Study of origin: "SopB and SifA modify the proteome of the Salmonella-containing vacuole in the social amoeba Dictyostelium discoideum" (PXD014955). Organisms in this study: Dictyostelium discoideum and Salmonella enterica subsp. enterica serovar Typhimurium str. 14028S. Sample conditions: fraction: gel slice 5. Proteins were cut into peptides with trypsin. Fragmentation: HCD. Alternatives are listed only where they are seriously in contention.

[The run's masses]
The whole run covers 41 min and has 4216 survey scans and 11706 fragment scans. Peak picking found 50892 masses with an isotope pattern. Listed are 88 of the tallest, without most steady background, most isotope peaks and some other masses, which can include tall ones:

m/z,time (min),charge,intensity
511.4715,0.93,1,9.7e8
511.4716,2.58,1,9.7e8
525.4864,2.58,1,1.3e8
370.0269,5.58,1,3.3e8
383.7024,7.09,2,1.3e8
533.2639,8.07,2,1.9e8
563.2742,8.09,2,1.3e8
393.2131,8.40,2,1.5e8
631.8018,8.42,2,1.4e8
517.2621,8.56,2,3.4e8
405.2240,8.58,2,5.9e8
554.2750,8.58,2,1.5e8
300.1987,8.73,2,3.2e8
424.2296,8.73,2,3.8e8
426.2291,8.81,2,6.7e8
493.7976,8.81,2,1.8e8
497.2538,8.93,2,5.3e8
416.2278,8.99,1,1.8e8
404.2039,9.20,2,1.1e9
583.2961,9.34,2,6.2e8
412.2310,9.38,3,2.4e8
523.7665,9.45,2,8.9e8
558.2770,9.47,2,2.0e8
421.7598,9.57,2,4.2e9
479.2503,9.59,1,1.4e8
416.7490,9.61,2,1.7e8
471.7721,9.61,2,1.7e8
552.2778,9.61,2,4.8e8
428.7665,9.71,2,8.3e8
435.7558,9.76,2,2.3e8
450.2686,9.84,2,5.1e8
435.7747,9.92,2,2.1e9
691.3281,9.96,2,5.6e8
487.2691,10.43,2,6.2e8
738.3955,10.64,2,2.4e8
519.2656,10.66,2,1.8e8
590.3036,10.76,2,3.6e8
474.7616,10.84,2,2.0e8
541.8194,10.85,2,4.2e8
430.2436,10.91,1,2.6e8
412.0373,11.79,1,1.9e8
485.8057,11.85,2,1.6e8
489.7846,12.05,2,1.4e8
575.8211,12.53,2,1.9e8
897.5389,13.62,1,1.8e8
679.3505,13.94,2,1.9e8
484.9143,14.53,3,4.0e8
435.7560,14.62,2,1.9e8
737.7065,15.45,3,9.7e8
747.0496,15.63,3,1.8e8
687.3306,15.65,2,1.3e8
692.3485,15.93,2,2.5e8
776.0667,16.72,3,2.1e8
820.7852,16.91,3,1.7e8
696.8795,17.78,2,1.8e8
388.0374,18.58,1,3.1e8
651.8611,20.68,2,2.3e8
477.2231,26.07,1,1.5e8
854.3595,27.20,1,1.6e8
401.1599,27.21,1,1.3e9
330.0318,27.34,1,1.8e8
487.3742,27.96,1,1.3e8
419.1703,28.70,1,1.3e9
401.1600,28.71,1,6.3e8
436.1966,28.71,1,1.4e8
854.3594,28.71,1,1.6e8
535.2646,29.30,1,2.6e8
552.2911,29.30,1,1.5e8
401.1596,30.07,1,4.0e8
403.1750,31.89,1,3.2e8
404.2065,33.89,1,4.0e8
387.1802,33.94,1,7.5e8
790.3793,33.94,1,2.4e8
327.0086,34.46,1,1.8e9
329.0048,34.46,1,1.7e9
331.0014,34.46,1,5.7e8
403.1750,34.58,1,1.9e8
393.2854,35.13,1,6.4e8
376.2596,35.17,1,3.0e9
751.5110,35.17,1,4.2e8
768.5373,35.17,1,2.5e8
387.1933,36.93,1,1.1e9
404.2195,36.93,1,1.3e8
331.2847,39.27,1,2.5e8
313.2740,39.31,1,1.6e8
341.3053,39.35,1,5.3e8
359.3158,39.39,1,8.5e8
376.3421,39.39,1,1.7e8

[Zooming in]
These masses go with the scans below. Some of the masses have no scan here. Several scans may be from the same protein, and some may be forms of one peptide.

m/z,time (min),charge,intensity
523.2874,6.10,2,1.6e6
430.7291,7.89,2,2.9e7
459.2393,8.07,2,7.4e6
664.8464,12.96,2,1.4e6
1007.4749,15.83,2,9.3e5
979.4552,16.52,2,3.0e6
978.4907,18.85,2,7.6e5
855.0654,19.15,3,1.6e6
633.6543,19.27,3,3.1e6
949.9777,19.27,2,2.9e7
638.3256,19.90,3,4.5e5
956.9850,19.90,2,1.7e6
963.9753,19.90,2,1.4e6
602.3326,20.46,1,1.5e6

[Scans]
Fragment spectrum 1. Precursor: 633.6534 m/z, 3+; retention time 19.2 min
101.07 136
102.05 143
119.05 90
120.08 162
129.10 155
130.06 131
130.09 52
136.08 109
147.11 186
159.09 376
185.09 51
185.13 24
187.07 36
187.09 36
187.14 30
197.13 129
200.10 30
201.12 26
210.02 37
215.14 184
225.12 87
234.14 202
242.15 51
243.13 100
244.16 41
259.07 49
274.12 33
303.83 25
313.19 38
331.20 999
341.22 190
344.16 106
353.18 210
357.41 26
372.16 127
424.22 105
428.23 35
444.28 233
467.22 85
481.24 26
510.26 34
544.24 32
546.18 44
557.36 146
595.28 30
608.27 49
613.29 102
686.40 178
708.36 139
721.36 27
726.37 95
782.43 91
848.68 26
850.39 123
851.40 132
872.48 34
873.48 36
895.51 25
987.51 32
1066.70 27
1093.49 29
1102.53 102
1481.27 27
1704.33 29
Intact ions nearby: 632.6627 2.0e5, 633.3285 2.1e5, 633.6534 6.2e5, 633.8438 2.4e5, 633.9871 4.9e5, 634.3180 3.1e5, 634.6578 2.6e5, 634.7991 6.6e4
Ranked matches:
1. EIQAGNLADDWELLPSK (0.99)
Protein: Calreticulin (crtA, Q23858)
Peak annotations: 101.07 imm. Q | 102.05 a1 | 129.10 y1-H2O | 130.09 y1-NH3 | 147.11 y1 | 159.09 imm. W | 185.09 internal PS | 185.13 internal LA | 187.07 internal AD | 200.10 internal QA | 215.14 a2 | 225.12 b2-H2O | 234.14 y2 | 242.15 internal IQ | 243.13 b2 | 313.19 y3-H2O | 331.20 y3 | 353.18 b3-H2O | 424.22 b4-H2O | 428.23 y7-NH3++ | 444.28 y4 | 481.24 b5-H2O | 544.24 internal DWEL | 546.18 internal DDWE | 557.36 y5 | 595.28 b6-H2O | 613.29 b6 | 686.40 y6 | 708.36 b7-H2O | 726.37 b7 | 872.48 y7 | 873.48 y7 isotope | 987.51 y8 | 1102.53 y9

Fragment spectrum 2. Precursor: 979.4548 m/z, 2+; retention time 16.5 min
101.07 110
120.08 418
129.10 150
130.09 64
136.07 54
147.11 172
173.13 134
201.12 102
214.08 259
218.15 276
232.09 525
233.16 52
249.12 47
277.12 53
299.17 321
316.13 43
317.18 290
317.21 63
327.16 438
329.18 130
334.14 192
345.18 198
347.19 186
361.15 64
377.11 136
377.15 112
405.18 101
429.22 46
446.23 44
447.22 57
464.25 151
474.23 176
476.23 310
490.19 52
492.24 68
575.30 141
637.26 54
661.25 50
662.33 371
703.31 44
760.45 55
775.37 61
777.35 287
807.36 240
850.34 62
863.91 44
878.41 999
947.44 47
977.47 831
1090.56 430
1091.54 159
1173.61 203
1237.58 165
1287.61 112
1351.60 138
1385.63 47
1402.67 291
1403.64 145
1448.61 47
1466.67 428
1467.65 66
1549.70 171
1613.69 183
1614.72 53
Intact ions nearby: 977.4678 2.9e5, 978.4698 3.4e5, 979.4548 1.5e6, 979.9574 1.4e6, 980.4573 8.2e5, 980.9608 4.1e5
Ranked matches:
1. SGSIFNN[+0.9840]M[+15.9949]IVTDSVEEAK (0.55)
2. SGSIFN[+0.9840]NM[+15.9949]IVTDSVEEAK (0.40)
Too few site-determining ions to place the modification firmly.
Protein: Calreticulin (crtA, Q23858)
Peak annotations for the leading candidate: 120.08 imm. F | 129.10 y1-H2O | 130.09 y1-NH3 | 147.11 y1 | 201.12 y2-NH3 | 214.08 b3-H2O | 218.15 y2 | 232.09 b3 | 317.18 a4 | 327.16 b4-H2O | 329.18 y3-H2O | 345.18 b4 | 347.19 y3 | 377.11 internal NN[+0.9840]M[+15.9949] | 464.25 a5 | 474.23 b5-H2O | 476.23 y4 | 490.19 internal NN[+0.9840]M[+15.9949]I | 492.24 b5 | 575.30 y5 | 662.33 y6 | 703.31 b7-H2O | 775.37 y14-CH4SO++ | 777.35 y7 | 807.36 y14++ | 850.34 b8-H2O | 863.91 y15++ | 878.41 y8 | 977.47 y9 | 1090.56 y10 | 1237.58 y11 | 1466.67 y13

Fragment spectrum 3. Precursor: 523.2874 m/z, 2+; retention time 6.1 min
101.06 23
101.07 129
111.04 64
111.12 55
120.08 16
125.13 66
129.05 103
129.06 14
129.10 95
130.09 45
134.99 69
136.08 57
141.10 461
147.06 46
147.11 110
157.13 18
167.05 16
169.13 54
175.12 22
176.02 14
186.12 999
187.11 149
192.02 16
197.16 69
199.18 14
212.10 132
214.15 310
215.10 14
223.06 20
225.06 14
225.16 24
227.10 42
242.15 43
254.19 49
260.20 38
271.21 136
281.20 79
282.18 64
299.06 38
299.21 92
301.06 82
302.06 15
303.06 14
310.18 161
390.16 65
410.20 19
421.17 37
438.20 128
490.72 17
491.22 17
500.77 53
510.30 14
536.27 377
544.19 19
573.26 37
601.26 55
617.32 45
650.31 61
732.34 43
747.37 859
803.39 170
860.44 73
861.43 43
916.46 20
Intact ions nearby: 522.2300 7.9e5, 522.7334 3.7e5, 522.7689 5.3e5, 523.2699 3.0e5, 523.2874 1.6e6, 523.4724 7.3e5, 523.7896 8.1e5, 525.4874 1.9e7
Ranked matches:
1. [+57.0215]-KIPNPEYK (0.60)
2. K[+57.0215]IPNPEYK (0.30)
Too few site-determining ions to place the modification firmly.
Protein: Calreticulin (crtA, Q23858)
Peak annotations for the leading candidate: 129.10 y1-H2O | 130.09 y1-NH3 | 136.08 imm. Y | 147.11 y1 | 186.12 b1 | 212.10 internal PN | 227.10 internal PE | 271.21 a2 | 281.20 b2-H2O | 282.18 b2-NH3 | 299.21 b2 | 310.18 y2 | 390.16 internal PEY | 438.20 internal PNPE | 510.30 b4 | 536.27 y4 | 601.26 internal PNPEY | 650.31 y5 | 747.37 y6 | 860.44 y7

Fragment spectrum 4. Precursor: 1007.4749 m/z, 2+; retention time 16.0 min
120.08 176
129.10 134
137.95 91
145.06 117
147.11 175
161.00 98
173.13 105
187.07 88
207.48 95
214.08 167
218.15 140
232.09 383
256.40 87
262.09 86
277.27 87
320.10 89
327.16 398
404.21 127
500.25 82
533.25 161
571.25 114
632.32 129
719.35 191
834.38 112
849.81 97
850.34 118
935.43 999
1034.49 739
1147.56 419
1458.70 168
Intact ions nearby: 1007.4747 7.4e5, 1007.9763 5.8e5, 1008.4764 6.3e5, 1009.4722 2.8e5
Ranked matches:
1. SGSIFNNM[+15.9949]IVTDSVEE[+57.0215]AK (0.70)
2. something else (0.30)
Protein: Calreticulin (crtA, Q23858), if the peptide is right
Peak annotations: 120.08 imm. F | 129.10 y1-H2O | 145.06 b2 | 147.11 y1 | 214.08 b3-H2O | 218.15 y2 | 232.09 b3 | 327.16 b4-H2O | 404.21 y3 | 533.25 y4 | 632.32 y5 | 719.35 y6 | 834.38 y7 | 850.34 b8-NH3 | 935.43 y8 | 1034.49 y9 | 1147.56 y10 | 1458.70 y13-CH4SO

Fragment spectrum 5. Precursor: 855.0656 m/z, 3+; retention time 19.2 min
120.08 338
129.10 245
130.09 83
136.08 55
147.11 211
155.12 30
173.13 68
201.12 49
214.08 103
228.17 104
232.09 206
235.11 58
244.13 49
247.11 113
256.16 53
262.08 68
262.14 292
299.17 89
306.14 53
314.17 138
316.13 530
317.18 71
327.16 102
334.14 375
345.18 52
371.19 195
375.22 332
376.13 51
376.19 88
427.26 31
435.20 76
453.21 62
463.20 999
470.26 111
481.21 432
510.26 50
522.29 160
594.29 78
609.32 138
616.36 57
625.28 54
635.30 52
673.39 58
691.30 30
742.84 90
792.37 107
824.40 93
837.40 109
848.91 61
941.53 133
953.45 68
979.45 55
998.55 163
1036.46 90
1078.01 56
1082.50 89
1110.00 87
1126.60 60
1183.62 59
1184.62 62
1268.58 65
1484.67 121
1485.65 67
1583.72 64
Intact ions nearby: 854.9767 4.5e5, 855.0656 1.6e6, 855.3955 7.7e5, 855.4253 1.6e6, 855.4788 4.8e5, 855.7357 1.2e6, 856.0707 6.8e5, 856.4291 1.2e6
Ranked matches:
1. SGSIFNNM[+15.9949]IVTDSVEEAKDFSEK (0.99)
Protein: Calreticulin (crtA, Q23858)
Peak annotations: 120.08 imm. F | 129.10 y1-H2O | 130.09 y1-NH3 | 147.11 y1 | 214.08 b3-H2O | 232.09 b3 | 317.18 a4 | 327.16 b4-H2O | 345.18 b4 | 376.13 internal NNM[+15.9949] | 510.26 y4 | 625.28 y5 | 742.84 y13++ | 792.37 y14++ | 824.40 y7 | 848.91 y15++ | 953.45 y8 | 979.45 y17++ | 1036.46 y18++ | 1078.01 y19-CH4SO++ | 1082.50 y9 | 1110.00 y19++ | 1268.58 y11 | 1484.67 y13 | 1583.72 y14

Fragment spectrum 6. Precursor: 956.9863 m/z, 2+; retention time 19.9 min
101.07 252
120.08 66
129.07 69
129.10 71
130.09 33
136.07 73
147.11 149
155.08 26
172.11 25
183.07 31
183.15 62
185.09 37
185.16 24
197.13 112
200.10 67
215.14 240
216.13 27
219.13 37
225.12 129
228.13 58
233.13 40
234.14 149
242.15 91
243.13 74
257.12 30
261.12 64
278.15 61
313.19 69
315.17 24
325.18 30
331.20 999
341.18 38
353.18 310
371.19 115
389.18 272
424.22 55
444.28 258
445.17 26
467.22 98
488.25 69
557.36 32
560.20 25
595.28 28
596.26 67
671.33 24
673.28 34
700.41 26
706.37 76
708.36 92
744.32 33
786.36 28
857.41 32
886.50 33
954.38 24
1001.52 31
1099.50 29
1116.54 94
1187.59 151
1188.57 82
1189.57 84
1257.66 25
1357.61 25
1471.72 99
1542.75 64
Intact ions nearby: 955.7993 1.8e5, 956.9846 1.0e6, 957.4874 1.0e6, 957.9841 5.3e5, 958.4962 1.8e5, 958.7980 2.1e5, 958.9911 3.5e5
Relative to scan 1, the neutral mass is about 14.02 Da heavier. The peaks in common include scan 1's b2, y1, y2, y3, y4 and y5. Moved by the same mass: that scan's y6 to 700.41, y7 to 886.50, y8 to 1001.52, y9 to 1116.54.
Ranked matches:
1. EIQAGNLADDWE[+14.0157]LLPSK (0.90)
Protein: Calreticulin (crtA, Q23858)
Peak annotations: 101.07 imm. Q | 129.07 internal AG | 129.10 y1-H2O | 130.09 y1-NH3 | 147.11 y1 | 172.11 internal QA-CO | 185.09 internal PS | 200.10 internal QA | 215.14 a2 | 216.13 y2-H2O | 225.12 b2-H2O | 228.13 internal NL | 234.14 y2 | 242.15 internal IQ | 243.13 b2 | 257.12 internal QAG | 313.19 y3-H2O | 331.20 y3 | 353.18 b3-H2O | 371.19 b3 | 424.22 b4-H2O | 444.28 y4 | 445.17 internal DWE[+14.0157] | 557.36 y5 | 560.20 internal DDWE[+14.0157] | 595.28 b6-H2O | 596.26 b6-NH3 | 700.41 y6 | 708.36 b7-H2O | 886.50 y7 | 1001.52 y8 | 1116.54 y9 | 1187.59 y10 | 1471.72 y13

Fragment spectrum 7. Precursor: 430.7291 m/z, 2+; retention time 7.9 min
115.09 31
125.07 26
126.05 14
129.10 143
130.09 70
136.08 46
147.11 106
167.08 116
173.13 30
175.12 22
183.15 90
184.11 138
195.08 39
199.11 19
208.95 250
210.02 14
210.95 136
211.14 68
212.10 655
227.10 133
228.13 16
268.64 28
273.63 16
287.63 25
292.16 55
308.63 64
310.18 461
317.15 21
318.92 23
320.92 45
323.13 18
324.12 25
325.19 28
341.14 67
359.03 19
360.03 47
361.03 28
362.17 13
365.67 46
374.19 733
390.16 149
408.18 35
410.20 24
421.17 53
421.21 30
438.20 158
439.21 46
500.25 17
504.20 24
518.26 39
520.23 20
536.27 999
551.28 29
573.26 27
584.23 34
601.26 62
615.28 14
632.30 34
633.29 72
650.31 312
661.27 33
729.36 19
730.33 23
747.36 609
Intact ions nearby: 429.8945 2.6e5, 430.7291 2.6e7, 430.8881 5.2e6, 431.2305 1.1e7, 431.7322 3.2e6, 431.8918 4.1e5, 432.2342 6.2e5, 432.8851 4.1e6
Ranked matches:
1. IPNPEYK (0.99)
Protein: Calreticulin (crtA, Q23858)
Peak annotations: 129.10 y1-H2O | 130.09 y1-NH3 | 136.08 imm. Y | 147.11 y1 | 183.15 a2 | 184.11 internal PN-CO | 199.11 internal PE-CO | 211.14 b2 | 212.10 internal PN | 227.10 internal PE | 268.64 y4++ | 292.16 y2-H2O | 310.18 y2 | 317.15 y5-NH3++ | 323.13 internal NPE-H2O | 325.19 b3 | 341.14 internal NPE | 365.67 y6-NH3++ | 374.19 y6++ | 390.16 internal PEY | 421.21 y3-H2O | 438.20 internal PNPE | 439.21 y3 | 518.26 y4-H2O | 536.27 y4 | 551.28 b5 | 601.26 internal PNPEY | 632.30 y5-H2O | 633.29 y5-NH3 | 650.31 y5 | 729.36 y6-H2O | 730.33 y6-NH3 | 747.36 y6

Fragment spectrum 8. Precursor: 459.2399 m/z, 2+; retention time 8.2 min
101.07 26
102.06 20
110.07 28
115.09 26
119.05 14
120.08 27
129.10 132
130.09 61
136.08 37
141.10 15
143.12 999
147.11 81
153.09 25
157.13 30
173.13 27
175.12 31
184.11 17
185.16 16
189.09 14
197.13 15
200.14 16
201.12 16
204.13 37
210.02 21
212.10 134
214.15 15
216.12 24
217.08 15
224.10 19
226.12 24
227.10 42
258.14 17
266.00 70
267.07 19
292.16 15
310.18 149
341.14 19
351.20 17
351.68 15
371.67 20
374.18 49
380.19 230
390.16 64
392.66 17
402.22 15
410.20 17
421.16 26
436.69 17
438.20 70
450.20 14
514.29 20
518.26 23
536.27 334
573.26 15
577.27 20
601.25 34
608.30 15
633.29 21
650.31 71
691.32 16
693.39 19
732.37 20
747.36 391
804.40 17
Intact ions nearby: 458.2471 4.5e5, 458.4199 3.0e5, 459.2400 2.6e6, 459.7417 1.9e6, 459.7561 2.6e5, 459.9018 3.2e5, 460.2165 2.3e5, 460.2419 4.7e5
Relative to scan 7, the neutral mass is about 57.02 Da heavier. The peaks in common include that scan's y1, y2, y4, y5, y6 and y6++. Shifted by that mass: scan 7's b5 to 608.30.
Ranked matches:
1. [+57.0215]-IPNPEYK (0.90)
Protein: Calreticulin (crtA, Q23858)
Peak annotations: 102.06 imm. E | 129.10 y1-H2O | 130.09 y1-NH3 | 136.08 imm. Y | 143.12 a1 | 147.11 y1 | 184.11 internal PN-CO | 212.10 internal PN | 227.10 internal PE | 292.16 y2-H2O | 310.18 y2 | 341.14 internal NPE | 374.18 y6++ | 390.16 internal PEY | 438.20 internal PNPE | 518.26 y4-H2O | 536.27 y4 | 608.30 b5 | 633.29 y5-NH3 | 650.31 y5 | 747.36 y6

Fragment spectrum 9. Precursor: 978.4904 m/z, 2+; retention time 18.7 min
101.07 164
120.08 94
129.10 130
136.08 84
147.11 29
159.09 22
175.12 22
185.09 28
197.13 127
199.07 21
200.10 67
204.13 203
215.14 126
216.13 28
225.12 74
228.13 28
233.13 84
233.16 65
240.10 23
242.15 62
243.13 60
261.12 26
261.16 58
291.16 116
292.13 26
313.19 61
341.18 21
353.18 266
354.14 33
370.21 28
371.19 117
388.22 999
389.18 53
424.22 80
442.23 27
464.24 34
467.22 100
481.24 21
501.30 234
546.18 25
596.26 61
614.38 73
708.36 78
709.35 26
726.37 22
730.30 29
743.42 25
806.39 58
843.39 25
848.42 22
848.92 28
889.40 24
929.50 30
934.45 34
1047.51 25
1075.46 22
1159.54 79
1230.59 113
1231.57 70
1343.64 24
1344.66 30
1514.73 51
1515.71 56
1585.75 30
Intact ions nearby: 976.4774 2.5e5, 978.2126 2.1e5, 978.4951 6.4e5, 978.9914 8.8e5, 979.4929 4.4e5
Ranked matches: none found

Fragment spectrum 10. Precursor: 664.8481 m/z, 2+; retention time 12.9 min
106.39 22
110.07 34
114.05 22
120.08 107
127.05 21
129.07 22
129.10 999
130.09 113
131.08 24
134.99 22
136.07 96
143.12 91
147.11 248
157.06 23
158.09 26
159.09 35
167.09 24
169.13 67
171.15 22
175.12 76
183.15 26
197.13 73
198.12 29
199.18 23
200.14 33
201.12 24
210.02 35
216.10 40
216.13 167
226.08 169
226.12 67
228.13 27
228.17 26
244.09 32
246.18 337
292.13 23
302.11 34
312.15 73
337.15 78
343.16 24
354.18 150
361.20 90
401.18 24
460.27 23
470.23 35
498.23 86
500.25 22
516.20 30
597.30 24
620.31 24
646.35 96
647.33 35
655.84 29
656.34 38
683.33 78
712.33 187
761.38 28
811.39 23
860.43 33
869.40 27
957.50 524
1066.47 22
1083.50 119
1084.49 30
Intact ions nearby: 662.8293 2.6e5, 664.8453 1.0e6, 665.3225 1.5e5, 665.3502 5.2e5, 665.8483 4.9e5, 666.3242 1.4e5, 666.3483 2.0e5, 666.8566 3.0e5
Ranked matches:
1. [+27.9949]-QSKPVDWVDVK (0.85)
2. something else (0.15)
Protein: Calreticulin (crtA, Q23858)
Peak annotations: 129.07 a1 | 129.10 y1-H2O | 130.09 y1-NH3 | 147.11 y1 | 157.06 b1 | 159.09 imm. W | 169.13 internal PV-CO | 197.13 internal PV | 198.12 internal SK-H2O | 216.10 a2 | 216.13 internal SK | 226.08 b2-H2O | 228.17 y2-H2O | 244.09 b2 | 246.18 y2 | 302.11 internal DW | 312.15 internal PVD | 354.18 b3-H2O | 361.20 y3 | 401.18 internal VDW | 460.27 y4 | 498.23 internal PVDW | 597.30 internal PVDWV | 646.35 y5 | 655.84 parent-H2O++ | 656.34 parent-H2O++ isotope | 683.33 b6 | 712.33 internal PVDWVD | 761.38 y6 | 869.40 b7 | 957.50 y8 | 1066.47 b9-NH3 | 1083.50 b9

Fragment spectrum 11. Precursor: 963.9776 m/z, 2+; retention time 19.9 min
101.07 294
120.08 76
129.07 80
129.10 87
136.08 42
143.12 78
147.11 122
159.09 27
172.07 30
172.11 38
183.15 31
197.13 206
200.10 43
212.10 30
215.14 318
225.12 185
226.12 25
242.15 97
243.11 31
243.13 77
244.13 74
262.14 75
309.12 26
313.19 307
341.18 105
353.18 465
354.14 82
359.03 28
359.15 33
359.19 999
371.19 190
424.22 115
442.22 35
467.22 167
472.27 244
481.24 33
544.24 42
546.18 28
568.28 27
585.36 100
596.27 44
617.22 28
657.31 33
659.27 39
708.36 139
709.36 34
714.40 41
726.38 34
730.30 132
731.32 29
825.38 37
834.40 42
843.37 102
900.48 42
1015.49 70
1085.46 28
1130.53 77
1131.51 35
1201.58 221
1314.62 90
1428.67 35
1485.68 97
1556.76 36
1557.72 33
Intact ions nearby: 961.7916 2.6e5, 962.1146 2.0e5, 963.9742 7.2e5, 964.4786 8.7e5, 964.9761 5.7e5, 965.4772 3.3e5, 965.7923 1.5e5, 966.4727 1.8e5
Against scan 1, the neutral mass is about 28.00 Da heavier. The peaks in common include scan 1's b2, b7 and y1. Shifted by that mass: scan 1's y2 to 262.14, y3 to 359.19, y4 to 472.27, y5 to 585.36, y6 to 714.40.
Ranked matches:
1. EIQAGNLADDWELLPS[+27.9949]K (0.90)
Protein: Calreticulin (crtA, Q23858)
Peak annotations: 101.07 imm. Q | 129.07 internal AG | 129.10 y1-H2O | 147.11 y1 | 159.09 imm. W | 172.07 internal GN | 172.11 internal QA-CO | 200.10 internal QA | 215.14 a2 | 225.12 b2-H2O | 242.15 internal IQ | 243.11 internal AGN | 243.13 b2 | 244.13 y2-H2O | 262.14 y2 | 313.19 internal IQA | 341.18 y3-H2O | 353.18 b3-H2O | 359.19 y3 | 371.19 b3 | 424.22 b4-H2O | 442.22 b4 | 472.27 y4 | 481.24 b5-H2O | 544.24 internal DWEL | 546.18 internal DDWE | 585.36 y5 | 596.27 b6-NH3 | 708.36 b7-H2O | 709.36 b7-NH3 | 714.40 y6 | 726.38 b7 | 834.40 y15-NH3++ | 900.48 y7 | 1015.49 y8 | 1130.53 y9 | 1201.58 y10 | 1428.67 y12 | 1556.76 y14

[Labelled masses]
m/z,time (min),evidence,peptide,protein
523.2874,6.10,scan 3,[+57.0215]-KIPNPEYK (site uncertain),crtA
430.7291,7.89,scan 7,IPNPEYK,crtA
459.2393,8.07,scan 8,[+57.0215]-IPNPEYK,crtA
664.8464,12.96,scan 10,[+27.9949]-QSKPVDWVDVK,crtA
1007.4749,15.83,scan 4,SGSIFNNM[+15.9949]IVTDSVEE[+57.0215]AK (uncertain),"crtA, if the peptide is right"
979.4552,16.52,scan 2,SGSIFNN[+0.9840]M[+15.9949]IVTDSVEEAK (site uncertain),crtA
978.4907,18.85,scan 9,not assigned,-
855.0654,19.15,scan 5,SGSIFNNM[+15.9949]IVTDSVEEAKDFSEK,crtA
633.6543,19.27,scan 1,EIQAGNLADDWELLPSK,crtA
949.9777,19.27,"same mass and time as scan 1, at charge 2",EIQAGNLADDWELLPSK,crtA
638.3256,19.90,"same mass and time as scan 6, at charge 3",EIQAGNLADDWE[+14.0157]LLPSK,crtA
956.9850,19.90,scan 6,EIQAGNLADDWE[+14.0157]LLPSK,crtA
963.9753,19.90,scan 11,EIQAGNLADDWELLPS[+27.9949]K,crtA
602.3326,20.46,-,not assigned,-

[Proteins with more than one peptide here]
- Scans 1, 2, 3, 5, 6, 7, 8, 10 and 11: 6 peptides of Calreticulin (crtA, Q23858). These scans cover residues 190-206, 213-223, 280-287 and 324-346 of its 424 residues. Scan 4 may belong here too.